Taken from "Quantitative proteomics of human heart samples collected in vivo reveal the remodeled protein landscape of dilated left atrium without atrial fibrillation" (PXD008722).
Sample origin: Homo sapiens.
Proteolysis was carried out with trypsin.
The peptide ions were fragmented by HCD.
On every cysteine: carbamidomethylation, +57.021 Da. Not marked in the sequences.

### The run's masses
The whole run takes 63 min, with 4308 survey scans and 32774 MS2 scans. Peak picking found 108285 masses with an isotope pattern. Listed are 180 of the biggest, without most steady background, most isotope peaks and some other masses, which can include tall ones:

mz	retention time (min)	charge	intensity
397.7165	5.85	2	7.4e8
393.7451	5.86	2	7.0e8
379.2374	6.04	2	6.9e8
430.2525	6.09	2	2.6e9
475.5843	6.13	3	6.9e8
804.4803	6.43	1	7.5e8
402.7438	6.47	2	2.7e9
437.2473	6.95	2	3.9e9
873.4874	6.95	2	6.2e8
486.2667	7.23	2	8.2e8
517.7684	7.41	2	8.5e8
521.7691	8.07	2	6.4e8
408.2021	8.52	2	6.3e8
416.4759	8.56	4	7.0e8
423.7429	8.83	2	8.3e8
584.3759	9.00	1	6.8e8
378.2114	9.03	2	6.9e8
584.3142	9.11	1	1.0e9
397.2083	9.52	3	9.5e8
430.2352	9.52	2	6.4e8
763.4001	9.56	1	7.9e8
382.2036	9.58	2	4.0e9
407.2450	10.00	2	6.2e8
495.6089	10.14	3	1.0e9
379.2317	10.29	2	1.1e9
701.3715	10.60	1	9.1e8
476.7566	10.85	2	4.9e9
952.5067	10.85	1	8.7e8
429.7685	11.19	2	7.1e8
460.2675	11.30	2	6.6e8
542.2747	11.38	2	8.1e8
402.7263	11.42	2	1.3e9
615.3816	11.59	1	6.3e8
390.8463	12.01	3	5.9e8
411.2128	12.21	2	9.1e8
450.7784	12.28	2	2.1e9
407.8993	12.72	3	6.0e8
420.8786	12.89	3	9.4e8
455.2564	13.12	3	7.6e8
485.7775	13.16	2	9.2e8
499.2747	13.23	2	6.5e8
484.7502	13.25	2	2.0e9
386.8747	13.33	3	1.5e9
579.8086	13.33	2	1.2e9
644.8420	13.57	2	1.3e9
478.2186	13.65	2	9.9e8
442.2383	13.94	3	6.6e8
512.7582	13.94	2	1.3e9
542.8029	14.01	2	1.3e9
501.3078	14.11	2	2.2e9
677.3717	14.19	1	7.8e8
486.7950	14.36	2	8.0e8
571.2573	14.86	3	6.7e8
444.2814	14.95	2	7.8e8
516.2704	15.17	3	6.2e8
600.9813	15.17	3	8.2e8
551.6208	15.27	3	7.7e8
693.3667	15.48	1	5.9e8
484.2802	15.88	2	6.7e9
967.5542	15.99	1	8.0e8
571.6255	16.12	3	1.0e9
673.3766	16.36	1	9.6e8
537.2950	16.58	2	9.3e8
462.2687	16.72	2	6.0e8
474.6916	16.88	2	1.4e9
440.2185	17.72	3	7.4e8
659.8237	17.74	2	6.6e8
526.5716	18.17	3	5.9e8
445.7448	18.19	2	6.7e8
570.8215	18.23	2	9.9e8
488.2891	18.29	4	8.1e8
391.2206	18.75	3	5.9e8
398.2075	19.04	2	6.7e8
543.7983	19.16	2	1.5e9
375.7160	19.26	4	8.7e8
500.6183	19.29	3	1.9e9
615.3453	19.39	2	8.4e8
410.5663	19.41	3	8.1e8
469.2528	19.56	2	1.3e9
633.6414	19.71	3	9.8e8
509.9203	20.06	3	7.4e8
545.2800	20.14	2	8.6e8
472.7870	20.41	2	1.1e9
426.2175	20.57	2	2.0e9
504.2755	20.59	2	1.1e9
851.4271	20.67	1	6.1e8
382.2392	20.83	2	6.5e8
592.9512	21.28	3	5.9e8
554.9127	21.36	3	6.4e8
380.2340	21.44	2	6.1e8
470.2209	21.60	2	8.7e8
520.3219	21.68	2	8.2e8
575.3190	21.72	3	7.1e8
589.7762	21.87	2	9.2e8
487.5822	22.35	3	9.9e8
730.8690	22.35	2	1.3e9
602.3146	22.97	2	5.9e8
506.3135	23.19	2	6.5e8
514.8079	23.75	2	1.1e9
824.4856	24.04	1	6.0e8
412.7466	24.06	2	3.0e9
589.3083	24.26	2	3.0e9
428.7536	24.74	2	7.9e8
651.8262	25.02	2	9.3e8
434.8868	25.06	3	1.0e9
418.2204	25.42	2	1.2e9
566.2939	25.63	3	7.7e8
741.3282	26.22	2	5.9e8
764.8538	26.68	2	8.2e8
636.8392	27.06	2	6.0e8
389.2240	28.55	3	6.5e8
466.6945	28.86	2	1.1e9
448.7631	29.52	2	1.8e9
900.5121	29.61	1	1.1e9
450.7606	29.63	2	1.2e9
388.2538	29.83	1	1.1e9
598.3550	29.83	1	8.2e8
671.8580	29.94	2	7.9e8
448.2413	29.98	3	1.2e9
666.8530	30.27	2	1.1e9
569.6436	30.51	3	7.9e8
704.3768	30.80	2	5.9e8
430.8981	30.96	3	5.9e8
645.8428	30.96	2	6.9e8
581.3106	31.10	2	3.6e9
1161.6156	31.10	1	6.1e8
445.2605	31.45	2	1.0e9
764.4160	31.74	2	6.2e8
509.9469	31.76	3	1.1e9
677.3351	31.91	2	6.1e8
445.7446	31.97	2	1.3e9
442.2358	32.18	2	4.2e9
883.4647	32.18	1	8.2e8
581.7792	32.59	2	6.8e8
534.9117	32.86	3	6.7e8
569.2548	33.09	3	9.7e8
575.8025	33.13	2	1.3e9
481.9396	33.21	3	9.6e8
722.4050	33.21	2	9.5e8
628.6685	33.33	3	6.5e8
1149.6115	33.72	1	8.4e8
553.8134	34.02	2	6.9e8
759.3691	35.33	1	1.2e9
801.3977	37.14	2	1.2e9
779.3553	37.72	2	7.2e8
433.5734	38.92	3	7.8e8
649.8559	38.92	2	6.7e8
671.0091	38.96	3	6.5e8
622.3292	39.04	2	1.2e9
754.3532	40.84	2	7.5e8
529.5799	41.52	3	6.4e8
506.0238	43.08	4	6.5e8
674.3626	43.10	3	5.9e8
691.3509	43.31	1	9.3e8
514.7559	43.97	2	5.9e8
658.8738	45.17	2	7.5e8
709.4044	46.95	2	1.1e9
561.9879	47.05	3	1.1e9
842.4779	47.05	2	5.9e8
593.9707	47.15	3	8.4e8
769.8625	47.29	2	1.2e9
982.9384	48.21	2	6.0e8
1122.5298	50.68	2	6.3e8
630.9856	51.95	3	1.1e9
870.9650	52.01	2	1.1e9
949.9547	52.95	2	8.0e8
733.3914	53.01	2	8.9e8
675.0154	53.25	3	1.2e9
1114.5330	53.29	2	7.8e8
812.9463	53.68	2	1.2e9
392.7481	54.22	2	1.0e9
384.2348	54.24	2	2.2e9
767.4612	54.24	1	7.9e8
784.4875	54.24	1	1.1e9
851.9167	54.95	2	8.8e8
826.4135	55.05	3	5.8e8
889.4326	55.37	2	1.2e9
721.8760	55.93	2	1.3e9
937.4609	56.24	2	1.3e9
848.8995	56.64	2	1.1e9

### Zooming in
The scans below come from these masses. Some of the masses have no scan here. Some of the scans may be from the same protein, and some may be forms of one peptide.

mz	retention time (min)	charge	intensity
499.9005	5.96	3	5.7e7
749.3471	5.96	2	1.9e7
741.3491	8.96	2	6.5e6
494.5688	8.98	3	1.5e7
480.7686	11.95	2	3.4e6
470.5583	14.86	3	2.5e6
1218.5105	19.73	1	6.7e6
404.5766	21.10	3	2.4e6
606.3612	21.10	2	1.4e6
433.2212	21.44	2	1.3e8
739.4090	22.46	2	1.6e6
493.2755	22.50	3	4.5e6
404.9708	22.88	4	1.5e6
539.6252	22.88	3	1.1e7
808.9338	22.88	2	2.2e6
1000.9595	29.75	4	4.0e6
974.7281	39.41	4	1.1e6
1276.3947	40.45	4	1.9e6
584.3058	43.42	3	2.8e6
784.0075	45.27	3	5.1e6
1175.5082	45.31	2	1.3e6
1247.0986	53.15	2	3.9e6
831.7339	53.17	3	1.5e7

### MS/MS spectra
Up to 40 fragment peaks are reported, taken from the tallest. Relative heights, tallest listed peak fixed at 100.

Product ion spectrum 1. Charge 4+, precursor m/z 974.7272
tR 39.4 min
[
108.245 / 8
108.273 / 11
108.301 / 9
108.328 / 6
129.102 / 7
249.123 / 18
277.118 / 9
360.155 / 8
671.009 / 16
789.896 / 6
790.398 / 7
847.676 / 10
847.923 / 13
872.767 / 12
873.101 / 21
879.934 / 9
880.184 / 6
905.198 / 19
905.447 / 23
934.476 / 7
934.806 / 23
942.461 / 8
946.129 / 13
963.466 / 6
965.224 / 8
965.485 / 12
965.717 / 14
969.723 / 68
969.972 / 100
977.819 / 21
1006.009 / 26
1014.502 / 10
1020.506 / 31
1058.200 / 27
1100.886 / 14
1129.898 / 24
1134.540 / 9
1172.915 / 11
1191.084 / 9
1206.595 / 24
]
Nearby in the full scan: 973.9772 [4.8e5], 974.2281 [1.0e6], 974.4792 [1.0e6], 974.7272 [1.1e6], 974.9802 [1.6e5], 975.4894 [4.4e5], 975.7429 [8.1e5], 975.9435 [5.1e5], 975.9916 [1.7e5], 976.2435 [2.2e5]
Plausible peptides:
* EFTESQLQEGKHVIGLQMGSNRGASQAGM[+15.9949]TGYGRPR picked at isotope +2 (45%)
* EFTESQLQEGKHVIGLQM[+15.9949]GSNRGASQAGMTGYGRPR picked at isotope +2 (40%)
Protein: Transgelin (TAGLN, Q01995)
Peak assignments, assuming the first:
  249.123 a2
  277.118 b2
  360.155 b3-H2O
  873.101 y25^3
  879.934 y33^4
  880.184 y33^4 iso1
  905.198 y34^4
  905.447 y34^4 iso1
  934.806 y27^3
  969.723 precursor-H2O^4
  969.972 precursor-NH3^4
  977.819 y28^3
  1020.506 y29^3
  1058.200 y30^3
  1100.886 y31^3
  1129.898 y32^3
  1134.540 y22^2
  1172.915 y33^3
  1191.084 y23^2
  1206.595 y34^3

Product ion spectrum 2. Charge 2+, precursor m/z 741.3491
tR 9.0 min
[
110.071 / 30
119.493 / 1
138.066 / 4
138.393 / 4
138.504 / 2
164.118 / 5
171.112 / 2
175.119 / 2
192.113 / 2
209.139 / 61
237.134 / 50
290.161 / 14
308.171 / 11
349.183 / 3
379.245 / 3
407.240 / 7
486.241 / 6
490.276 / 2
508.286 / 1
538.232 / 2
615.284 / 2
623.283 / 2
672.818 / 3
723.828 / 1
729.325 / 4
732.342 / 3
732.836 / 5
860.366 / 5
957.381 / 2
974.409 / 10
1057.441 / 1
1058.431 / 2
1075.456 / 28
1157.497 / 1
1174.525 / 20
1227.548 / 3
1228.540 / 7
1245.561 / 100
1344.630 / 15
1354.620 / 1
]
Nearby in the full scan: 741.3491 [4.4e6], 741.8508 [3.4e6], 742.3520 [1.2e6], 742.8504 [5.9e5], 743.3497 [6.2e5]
Plausible peptides:
* HVAVTNMNEHSSR (99%)
Protein: Kinesin-1 heavy chain (KIF5B, P33176) (or a close relative)
Peak assignments:
  110.071 H immonium
  171.112 int(VA)
  175.119 y1
  209.139 a2
  237.134 b2
  290.161 b3-H2O
  308.171 b3
  349.183 y3
  379.245 a4
  407.240 b4
  486.241 y4
  490.276 b5-H2O
  508.286 b5
  538.232 y9^2
  615.284 y5
  623.283 y11^2
  672.818 y12^2
  729.325 y6
  732.342 precursor-H2O^2
  732.836 precursor-NH3^2
  860.366 y7
  957.381 y8-NH3
  974.409 y8
  1057.441 y9-H2O
  1058.431 y9-NH3
  1075.456 y9
  1157.497 y10-NH3
  1174.525 y10
  1227.548 y11-H2O
  1228.540 y11-NH3
  1245.561 y11
  1344.630 y12

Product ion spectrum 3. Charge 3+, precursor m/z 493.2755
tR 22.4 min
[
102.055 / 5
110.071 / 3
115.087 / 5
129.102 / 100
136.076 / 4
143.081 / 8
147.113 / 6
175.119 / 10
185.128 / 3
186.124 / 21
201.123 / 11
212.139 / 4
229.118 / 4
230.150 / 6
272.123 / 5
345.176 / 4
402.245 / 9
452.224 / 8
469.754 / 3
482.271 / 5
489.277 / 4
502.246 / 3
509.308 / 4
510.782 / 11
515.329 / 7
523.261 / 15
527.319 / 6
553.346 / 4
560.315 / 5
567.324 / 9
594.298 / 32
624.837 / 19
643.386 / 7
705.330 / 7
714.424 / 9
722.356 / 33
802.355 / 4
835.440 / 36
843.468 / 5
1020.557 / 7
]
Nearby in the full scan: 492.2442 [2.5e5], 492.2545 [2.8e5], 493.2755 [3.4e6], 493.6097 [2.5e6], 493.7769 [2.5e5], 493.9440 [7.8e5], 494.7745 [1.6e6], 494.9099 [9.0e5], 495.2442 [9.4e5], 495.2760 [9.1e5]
Plausible peptides:
* TKDLGKLQAASW[+3.9949]R (85%)
Protein: Starch-binding domain-containing protein 1 (STBD1, O95210)
Peak assignments:
  115.087 int(AA-CO)
  143.081 int(AA)
  175.119 y1
  186.124 int(GK)
  201.123 int(DL-CO)
  212.139 b2-H2O
  229.118 int(DL)
  230.150 b2
  345.176 b3
  452.224 y3
  482.271 y8^2
  510.782 y9^2
  523.261 y4
  567.324 y10^2
  594.298 y5
  624.837 y11^2
  705.330 y6-NH3
  722.356 y6
  835.440 y7
  1020.557 y9

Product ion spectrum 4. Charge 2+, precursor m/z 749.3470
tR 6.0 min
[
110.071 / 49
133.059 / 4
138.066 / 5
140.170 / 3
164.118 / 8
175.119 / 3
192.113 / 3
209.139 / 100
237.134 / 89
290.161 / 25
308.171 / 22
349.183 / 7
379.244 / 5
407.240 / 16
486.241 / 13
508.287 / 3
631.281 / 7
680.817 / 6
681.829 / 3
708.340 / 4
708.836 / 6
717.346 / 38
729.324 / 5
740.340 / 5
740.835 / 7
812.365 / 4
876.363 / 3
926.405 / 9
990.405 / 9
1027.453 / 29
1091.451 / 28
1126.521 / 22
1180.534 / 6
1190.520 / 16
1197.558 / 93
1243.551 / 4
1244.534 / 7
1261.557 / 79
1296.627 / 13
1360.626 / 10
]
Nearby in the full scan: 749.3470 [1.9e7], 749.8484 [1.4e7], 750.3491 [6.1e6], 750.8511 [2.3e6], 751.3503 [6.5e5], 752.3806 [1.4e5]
Against scan 2, this peptide measures about 16.00 Da heavier. The peaks in common include scan 2's b2, b3, b4, b5, y1, y3, y4 and y6. Shifted by that mass: scan 2's y7 to 876.363, y8 to 990.405, y9 to 1091.451, y10 to 1190.520, y11 to 1261.557.
Plausible peptides:
* HVAVTNM[+15.9949]NEHSSR (99%)
Protein: Kinesin-1 heavy chain (KIF5B, P33176) (or a close relative)
Peak assignments:
  110.071 H immonium
  175.119 y1
  209.139 a2
  237.134 b2
  290.161 b3-H2O
  308.171 b3
  349.183 y3
  379.244 a4
  407.240 b4
  486.241 y4
  508.287 b5
  631.281 y11^2
  680.817 y12^2
  717.346 precursor-CH4SO^2
  729.324 y6
  740.340 precursor-H2O^2
  740.835 precursor-NH3^2
  812.365 y7-CH4SO
  876.363 y7
  926.405 y8-CH4SO
  990.405 y8
  1027.453 y9-CH4SO
  1091.451 y9
  1126.521 y10-CH4SO
  1190.520 y10
  1197.558 y11-CH4SO
  1243.551 y11-H2O
  1244.534 y11-NH3
  1261.557 y11
  1296.627 y12-CH4SO
  1360.626 y12

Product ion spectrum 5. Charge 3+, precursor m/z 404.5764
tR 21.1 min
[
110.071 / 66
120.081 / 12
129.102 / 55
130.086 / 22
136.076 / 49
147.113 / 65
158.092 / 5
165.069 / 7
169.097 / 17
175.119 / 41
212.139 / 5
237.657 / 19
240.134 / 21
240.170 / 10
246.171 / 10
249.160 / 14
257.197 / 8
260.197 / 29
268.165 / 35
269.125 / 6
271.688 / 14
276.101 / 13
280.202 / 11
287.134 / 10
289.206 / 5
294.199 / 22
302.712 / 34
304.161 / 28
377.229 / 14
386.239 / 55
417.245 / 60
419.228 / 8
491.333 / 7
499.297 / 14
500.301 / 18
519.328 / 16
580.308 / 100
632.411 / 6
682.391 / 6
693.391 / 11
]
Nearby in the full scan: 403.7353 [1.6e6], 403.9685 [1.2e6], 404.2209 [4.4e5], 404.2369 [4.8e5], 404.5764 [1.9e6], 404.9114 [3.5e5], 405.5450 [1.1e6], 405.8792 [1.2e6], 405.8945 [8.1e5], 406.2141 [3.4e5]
Plausible peptides:
* KKYVIYIER (99%)
Protein: Ribosomal protein uL24-like (RPL26L1, Q9UNX3) (or a close relative)
Peak assignments:
  129.102 b2^2
  136.076 Y immonium
  158.092 y1-NH3
  175.119 y1
  240.170 b2-NH3
  257.197 b2
  287.134 y2-NH3
  304.161 y2
  417.245 y3
  491.333 a4
  519.328 b4
  580.308 y4
  632.411 b5
  693.391 y5

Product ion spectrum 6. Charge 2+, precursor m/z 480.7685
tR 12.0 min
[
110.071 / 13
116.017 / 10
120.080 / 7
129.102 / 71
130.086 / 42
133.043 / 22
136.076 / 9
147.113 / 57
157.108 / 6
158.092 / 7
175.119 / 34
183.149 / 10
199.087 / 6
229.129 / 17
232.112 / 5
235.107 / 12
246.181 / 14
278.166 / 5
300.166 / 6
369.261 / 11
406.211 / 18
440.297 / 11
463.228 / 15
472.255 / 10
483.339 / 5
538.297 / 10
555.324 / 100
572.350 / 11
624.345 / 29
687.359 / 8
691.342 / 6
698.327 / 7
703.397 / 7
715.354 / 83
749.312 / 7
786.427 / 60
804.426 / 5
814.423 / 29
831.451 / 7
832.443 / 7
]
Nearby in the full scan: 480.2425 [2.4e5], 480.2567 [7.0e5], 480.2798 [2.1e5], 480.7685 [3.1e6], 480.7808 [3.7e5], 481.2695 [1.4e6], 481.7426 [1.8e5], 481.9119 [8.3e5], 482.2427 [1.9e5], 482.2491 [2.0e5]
Plausible peptides:
* RLVADCVK (99%)
Protein: RAF proto-oncogene serine/threonine-protein kinase (RAF1, P04049)
Peak assignments:
  129.102 y1-H2O
  130.086 y1-NH3
  133.043 C(cam) immonium
  147.113 y1
  246.181 y2
  278.166 b5^2
  369.261 b3
  406.211 y3
  440.297 b4
  472.255 precursor-NH3^2
  538.297 b5-NH3
  555.324 b5
  687.359 a6
  691.342 y6
  698.327 b6-NH3
  715.354 b6
  786.427 a7
  804.426 y7
  814.423 b7

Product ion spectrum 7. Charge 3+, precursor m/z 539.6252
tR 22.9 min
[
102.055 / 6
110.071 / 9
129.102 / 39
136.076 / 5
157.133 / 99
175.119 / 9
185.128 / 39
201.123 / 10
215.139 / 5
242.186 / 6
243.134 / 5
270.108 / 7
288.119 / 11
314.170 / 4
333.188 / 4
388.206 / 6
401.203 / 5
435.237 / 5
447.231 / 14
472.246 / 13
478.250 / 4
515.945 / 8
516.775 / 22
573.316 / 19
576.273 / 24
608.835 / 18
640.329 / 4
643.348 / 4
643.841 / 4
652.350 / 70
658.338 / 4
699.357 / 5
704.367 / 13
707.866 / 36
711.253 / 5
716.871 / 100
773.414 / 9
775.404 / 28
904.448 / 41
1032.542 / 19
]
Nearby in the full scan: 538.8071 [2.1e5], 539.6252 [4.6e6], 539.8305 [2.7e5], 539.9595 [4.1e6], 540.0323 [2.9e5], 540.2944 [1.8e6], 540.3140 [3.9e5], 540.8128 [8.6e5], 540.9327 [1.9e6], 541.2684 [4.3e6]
Plausible peptides:
* ALESALKEAKENASR (99%)
Protein: Kinesin-1 heavy chain (KIF5B, P33176)
Peak assignments:
  102.055 E immonium
  157.133 a2
  175.119 y1
  185.128 b2
  215.139 int(LE-CO)
  242.186 int(LK)
  243.134 int(LE)
  270.108 int(ESA-H2O)
  288.119 int(ESA)
  314.170 b3
  333.188 y3
  388.206 y7^2
  401.203 b4
  435.237 y12^3
  447.231 y4
  478.250 y13^3
  515.945 y14^3
  516.775 y9^2
  573.316 y10^2
  576.273 y5
  608.835 y11^2
  643.348 y12-H2O^2
  643.841 y12-NH3^2
  652.350 y12^2
  704.367 y6
  707.866 y13-H2O^2
  716.871 y13^2
  773.414 y14^2
  775.404 y7
  904.448 y8
  1032.542 y9

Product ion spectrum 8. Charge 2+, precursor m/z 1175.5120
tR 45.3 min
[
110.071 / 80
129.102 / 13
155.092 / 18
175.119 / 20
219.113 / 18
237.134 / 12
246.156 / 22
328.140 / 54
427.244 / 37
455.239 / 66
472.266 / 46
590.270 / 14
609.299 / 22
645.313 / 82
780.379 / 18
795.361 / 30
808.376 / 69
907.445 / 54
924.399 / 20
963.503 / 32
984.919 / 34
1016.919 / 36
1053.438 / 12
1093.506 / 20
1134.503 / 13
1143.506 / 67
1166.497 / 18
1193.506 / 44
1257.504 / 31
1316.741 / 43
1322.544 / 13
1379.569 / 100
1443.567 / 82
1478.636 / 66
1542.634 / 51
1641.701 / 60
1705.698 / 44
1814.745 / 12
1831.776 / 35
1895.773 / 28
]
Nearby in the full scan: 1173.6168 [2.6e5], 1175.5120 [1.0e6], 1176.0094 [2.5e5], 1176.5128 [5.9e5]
Plausible peptides:
* AFVHW[+3.9949]YVGEGM[+15.9949]EEGEFSEAR (90%)
Protein: Tubulin alpha-4A chain (TUBA4A, P68366) (or a close relative)
Peak assignments:
  110.071 H immonium
  175.119 y1
  219.113 b2
  237.134 int(VH)
  246.156 y2
  328.140 int(HW[+3.9949])
  427.244 a4
  455.239 b4
  590.270 int(VHW[+3.9949]Y)
  609.299 y5
  645.313 b5
  780.379 a6
  795.361 y7
  808.376 b6
  907.445 b7
  924.399 y8
  984.919 y17-CH4SO^2
  1016.919 y17^2
  1053.438 y9
  1093.506 b9
  1143.506 precursor-CH4SO^2
  1166.497 precursor-H2O^2
  1193.506 y11-CH4SO
  1257.504 y11
  1322.544 y12-CH4SO
  1379.569 y13-CH4SO
  1443.567 y13
  1478.636 y14-CH4SO
  1542.634 y14
  1641.701 y15-CH4SO
  1705.698 y15
  1831.776 y16-CH4SO
  1895.773 y16

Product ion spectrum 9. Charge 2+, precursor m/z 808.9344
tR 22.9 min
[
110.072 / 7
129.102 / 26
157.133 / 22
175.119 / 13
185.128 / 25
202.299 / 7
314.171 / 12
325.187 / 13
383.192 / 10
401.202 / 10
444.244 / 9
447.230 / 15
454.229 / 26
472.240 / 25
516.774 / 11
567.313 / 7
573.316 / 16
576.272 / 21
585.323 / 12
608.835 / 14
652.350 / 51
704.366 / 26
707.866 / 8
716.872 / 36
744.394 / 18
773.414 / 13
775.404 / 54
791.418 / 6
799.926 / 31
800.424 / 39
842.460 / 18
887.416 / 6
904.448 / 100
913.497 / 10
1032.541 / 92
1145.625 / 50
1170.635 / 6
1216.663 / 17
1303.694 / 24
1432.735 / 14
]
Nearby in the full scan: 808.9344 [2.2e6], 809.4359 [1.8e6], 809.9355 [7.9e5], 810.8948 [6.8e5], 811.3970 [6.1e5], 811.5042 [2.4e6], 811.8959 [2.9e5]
The same neutral mass as scan 7, in a different charge state and at about the same time. Recurring here: that scan's y8, y9, y9^2, y10^2, y11^2, y12^2, y13^2 and y14^2.
Plausible peptides:
* ALESALKEAKENASR (99%)
Protein: Kinesin-1 heavy chain (KIF5B, P33176)
Peak assignments:
  157.133 a2
  175.119 y1
  185.128 b2
  314.171 b3
  383.192 b4-H2O
  401.202 b4
  444.244 a5
  447.230 y4
  454.229 b5-H2O
  472.240 b5
  516.774 y9^2
  567.313 b6-H2O
  573.316 y10^2
  576.272 y5
  585.323 b6
  608.835 y11^2
  652.350 y12^2
  704.366 y6
  707.866 y13-H2O^2
  716.872 y13^2
  773.414 y14^2
  775.404 y7
  799.926 precursor-H2O^2
  800.424 precursor-NH3^2
  842.460 b8
  887.416 y8-NH3
  904.448 y8
  913.497 b9
  1032.541 y9
  1145.625 y10
  1170.635 b11
  1216.663 y11
  1303.694 y12
  1432.735 y13

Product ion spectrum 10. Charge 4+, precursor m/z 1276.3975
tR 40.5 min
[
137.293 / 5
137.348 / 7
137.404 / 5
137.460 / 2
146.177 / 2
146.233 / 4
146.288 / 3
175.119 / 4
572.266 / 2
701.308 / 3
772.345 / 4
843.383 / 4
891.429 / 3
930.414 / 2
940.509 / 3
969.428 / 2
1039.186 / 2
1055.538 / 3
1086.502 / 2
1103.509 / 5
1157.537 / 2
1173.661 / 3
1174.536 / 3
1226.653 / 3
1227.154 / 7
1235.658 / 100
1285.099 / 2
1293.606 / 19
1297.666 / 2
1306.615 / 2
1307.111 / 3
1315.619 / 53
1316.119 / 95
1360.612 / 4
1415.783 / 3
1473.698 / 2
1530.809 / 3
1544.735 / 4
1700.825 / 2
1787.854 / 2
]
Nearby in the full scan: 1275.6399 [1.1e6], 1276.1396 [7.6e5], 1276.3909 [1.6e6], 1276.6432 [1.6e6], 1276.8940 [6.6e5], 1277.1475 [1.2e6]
Plausible peptides: not identified

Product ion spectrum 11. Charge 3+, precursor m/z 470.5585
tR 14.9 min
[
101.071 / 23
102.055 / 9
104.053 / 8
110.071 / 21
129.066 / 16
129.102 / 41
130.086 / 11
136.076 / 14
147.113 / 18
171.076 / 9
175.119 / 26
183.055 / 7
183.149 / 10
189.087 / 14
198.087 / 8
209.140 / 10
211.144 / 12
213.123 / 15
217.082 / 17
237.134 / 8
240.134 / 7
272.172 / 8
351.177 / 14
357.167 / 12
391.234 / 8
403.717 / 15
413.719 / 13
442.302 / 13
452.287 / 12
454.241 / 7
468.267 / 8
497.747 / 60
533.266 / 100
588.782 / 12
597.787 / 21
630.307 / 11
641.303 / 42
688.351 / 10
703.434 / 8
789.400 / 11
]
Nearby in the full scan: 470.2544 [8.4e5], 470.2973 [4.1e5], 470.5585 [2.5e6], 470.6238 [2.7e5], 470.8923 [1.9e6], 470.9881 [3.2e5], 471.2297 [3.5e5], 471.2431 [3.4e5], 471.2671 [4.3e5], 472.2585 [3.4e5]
Plausible peptides:
* GASQ[+0.9840]AGMTGYGRPR (99%)
Protein: Transgelin (TAGLN, Q01995)
Peak assignments:
  101.071 a2
  104.053 M immonium
  129.066 b2
  136.076 Y immonium
  175.119 y1
  189.087 int(SQ[+0.9840]-CO)
  198.087 b3-H2O
  217.082 int(SQ[+0.9840])
  272.172 y2
  403.717 y7^2
  468.267 y4-NH3
  497.747 y9^2
  533.266 y10^2
  588.782 y11-H2O^2
  597.787 y11^2
  641.303 y12^2
  688.351 y6-NH3
  789.400 y7-NH3

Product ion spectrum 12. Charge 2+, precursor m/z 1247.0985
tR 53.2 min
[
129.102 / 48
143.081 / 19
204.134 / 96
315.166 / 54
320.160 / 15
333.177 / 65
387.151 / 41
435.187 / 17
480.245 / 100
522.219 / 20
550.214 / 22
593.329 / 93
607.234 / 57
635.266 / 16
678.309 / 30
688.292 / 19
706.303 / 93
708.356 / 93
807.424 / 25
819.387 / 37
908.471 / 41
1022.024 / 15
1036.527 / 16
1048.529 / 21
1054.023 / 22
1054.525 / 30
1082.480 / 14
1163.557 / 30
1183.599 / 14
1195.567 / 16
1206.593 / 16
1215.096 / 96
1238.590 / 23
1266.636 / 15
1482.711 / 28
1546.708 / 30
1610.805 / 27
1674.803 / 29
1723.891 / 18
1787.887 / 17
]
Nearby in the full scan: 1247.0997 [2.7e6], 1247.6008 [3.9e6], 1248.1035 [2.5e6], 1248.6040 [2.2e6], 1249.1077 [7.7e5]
Plausible peptides:
* AAEDYGVIKTDM[+15.9949]FQTVDLFEGK (99%)
Protein: Transgelin (TAGLN, Q01995)
Peak assignments:
  129.102 y1-H2O
  143.081 b2
  204.134 y2
  315.166 y3-H2O
  320.160 int(YGV)
  333.177 y3
  387.151 b4
  435.187 int(DYGV)
  480.245 y4
  522.219 a5
  550.214 b5
  593.329 y5
  607.234 b6
  678.309 a7
  688.292 b7-H2O
  706.303 b7
  708.356 y6
  807.424 y7
  819.387 b8
  908.471 y8
  1022.024 y18-CH4SO^2
  1036.527 y9
  1048.529 b10
  1054.023 y18^2
  1054.525 y18^2 iso1
  1163.557 b11
  1183.599 y10
  1215.096 precursor-CH4SO^2
  1238.590 precursor-NH3^2
  1266.636 y11-CH4SO
  1482.711 y13-CH4SO
  1546.708 y13
  1610.805 y14-CH4SO
  1674.803 y14
  1723.891 y15-CH4SO
  1787.887 y15

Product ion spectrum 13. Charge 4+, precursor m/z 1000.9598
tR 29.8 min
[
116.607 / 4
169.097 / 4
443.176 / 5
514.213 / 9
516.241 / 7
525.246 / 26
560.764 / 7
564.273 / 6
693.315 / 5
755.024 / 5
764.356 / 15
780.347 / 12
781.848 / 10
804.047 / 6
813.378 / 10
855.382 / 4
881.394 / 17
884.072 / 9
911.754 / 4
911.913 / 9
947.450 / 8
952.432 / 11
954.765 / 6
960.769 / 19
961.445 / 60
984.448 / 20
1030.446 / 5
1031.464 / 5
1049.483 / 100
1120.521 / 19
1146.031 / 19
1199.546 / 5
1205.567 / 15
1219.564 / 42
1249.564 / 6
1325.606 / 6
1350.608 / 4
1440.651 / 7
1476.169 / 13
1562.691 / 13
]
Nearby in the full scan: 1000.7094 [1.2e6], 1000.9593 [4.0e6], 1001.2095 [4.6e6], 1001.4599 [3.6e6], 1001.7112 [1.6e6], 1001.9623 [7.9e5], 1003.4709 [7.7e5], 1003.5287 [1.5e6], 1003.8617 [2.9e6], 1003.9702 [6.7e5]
Plausible peptides:
* LQNPSREVCDNSREHVPSGQFPDTEAPATSETSNSR picked at isotope +1 (90%)
Protein: Starch-binding domain-containing protein 1 (STBD1, O95210)
Peak assignments:
  169.097 int(AP)
  443.176 int(PDTE)
  514.213 int(PDTEA)
  516.241 y10-H2O^2
  525.246 y10^2
  560.764 y11^2
  564.273 y5
  693.315 y6
  764.356 b20^3
  780.347 y7
  781.848 y15^2
  813.378 b21^3
  855.382 y16^2
  881.394 y8
  884.072 b23^3
  911.913 b15^2
  952.432 y9
  960.769 b25^3
  961.445 b16^2
  984.448 b26^3
  1031.464 y10-H2O
  1049.483 y10
  1120.521 y11
  1146.031 b20^2
  1199.546 b10
  1219.564 b21^2
  1249.564 y12
  1325.606 b23^2
  1350.608 y13
  1440.651 b25^2
  1476.169 b26^2
  1562.691 y15

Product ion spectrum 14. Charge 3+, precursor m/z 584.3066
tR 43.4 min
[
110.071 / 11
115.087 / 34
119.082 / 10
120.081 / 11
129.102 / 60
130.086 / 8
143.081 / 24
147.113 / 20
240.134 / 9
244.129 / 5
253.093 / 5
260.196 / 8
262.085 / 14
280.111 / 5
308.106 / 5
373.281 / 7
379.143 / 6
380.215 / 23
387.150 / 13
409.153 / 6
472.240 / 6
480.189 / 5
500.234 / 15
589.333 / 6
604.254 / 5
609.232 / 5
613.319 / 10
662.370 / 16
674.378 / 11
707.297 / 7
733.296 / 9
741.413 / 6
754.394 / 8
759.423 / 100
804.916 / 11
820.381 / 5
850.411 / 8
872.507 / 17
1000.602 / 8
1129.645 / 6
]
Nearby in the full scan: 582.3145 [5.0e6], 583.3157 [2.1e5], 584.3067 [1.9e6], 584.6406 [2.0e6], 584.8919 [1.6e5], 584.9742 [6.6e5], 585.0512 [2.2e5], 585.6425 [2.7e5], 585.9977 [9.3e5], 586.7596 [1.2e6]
Plausible peptides:
* AATCFAEKLPSSN[+0.9840]LLK (95%)
Protein: Starch-binding domain-containing protein 1 (STBD1, O95210)
Peak assignments:
  115.087 a2
  120.081 F immonium
  129.102 y1-H2O
  130.086 y1-NH3
  143.081 b2
  147.113 y1
  244.129 b3
  260.196 y2
  262.085 int(TC)
  280.111 int(CF-CO)
  308.106 int(CF)
  373.281 y3
  379.143 int(CFA)
  380.215 y7^2
  387.150 int(PSSN[+0.9840])
  409.153 int(TCF)
  480.189 int(ATCF)
  500.234 int(PSSN[+0.9840]L)
  604.254 b6-H2O
  613.319 int(PSSN[+0.9840]LL)
  662.370 y6
  674.378 y12^2
  733.296 b7-H2O
  741.413 y7-H2O
  754.394 y13^2
  759.423 y7
  804.916 y14^2
  872.507 y8
  1000.602 y9
  1129.645 y10

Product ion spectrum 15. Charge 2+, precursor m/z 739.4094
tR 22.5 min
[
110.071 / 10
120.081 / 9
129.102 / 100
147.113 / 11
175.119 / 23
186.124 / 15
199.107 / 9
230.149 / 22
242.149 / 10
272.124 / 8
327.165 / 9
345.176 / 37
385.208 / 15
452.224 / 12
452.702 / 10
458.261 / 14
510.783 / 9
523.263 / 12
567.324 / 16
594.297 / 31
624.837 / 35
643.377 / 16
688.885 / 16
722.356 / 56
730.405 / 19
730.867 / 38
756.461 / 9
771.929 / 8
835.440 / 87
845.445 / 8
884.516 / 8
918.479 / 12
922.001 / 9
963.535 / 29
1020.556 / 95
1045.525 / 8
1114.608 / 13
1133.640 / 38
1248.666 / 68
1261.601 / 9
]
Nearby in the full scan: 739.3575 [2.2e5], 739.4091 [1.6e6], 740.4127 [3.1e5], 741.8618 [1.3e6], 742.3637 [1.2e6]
Same neutral mass as scan 3, in a different charge state and at about the same time. Shared peaks include that scan's y4, y5, y6, y7, y9, y9^2, y10^2 and y11^2.
Plausible peptides:
* TKDLGKLQAASW[+3.9949]R (90%)
Protein: Starch-binding domain-containing protein 1 (STBD1, O95210)
Peak assignments:
  175.119 y1
  186.124 int(GK)
  230.149 b2
  242.149 int(LQ)
  327.165 b3-H2O
  345.176 b3
  452.224 y3
  458.261 b4
  510.783 y9^2
  523.263 y4
  567.324 y10^2
  594.297 y5
  624.837 y11^2
  643.377 b6
  688.885 y12^2
  722.356 y6
  730.405 precursor-H2O^2
  756.461 b7
  835.440 y7
  884.516 b8
  963.535 y8
  1020.556 y9
  1133.640 y10
  1248.666 y11

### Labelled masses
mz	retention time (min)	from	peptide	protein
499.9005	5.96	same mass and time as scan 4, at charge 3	HVAVTNM[+15.9949]NEHSSR	KIF5B (or a close relative)
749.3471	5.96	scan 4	HVAVTNM[+15.9949]NEHSSR	KIF5B (or a close relative)
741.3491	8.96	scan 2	HVAVTNMNEHSSR	KIF5B (or a close relative)
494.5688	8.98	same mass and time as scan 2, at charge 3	HVAVTNMNEHSSR	KIF5B (or a close relative)
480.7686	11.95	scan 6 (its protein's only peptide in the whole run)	RLVADCVK	RAF1 (rests on one peptide)
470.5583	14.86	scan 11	GASQ[+0.9840]AGMTGYGRPR	TAGLN
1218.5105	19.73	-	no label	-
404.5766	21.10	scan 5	KKYVIYIER	RPL26L1 (or a close relative)
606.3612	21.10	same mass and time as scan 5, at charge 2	KKYVIYIER	RPL26L1 (or a close relative)
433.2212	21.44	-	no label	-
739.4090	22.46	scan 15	TKDLGKLQAASW[+3.9949]R	STBD1
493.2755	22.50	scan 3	TKDLGKLQAASW[+3.9949]R	STBD1
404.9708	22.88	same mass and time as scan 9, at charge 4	ALESALKEAKENASR	KIF5B
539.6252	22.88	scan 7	ALESALKEAKENASR	KIF5B
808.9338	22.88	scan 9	ALESALKEAKENASR	KIF5B
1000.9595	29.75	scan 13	LQNPSREVCDNSREHVPSGQFPDTEAPATSETSNSR picked at isotope +1	STBD1
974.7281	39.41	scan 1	EFTESQLQEGKHVIGLQMGSNRGASQAGM[+15.9949]TGYGRPR picked at isotope +2 (site uncertain)	TAGLN
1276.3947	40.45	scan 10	no label	-
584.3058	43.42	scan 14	AATCFAEKLPSSN[+0.9840]LLK	STBD1
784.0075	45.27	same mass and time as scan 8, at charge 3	AFVHW[+3.9949]YVGEGM[+15.9949]EEGEFSEAR	TUBA4A (or a close relative)
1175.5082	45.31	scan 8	AFVHW[+3.9949]YVGEGM[+15.9949]EEGEFSEAR	TUBA4A (or a close relative)
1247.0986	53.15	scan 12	AAEDYGVIKTDM[+15.9949]FQTVDLFEGK	TAGLN
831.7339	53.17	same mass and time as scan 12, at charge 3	AAEDYGVIKTDM[+15.9949]FQTVDLFEGK	TAGLN

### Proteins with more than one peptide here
- Scans 1, 11 and 12: 3 peptides of Transgelin (TAGLN, Q01995). These scans cover residues 100-121 and 162-197 of its 201 residues.
- Scans 2, 4, 7 and 9: 2 peptides of Kinesin-1 heavy chain (KIF5B, P33176). These scans cover residues 191-203 and 876-890 of its 963 residues. 1 of the peptides could also come from a close relative.
- Scans 3, 13, 14 and 15: 3 peptides of Starch-binding domain-containing protein 1 (STBD1, O95210). These scans cover residues 87-135 and 165-180 of its 358 residues.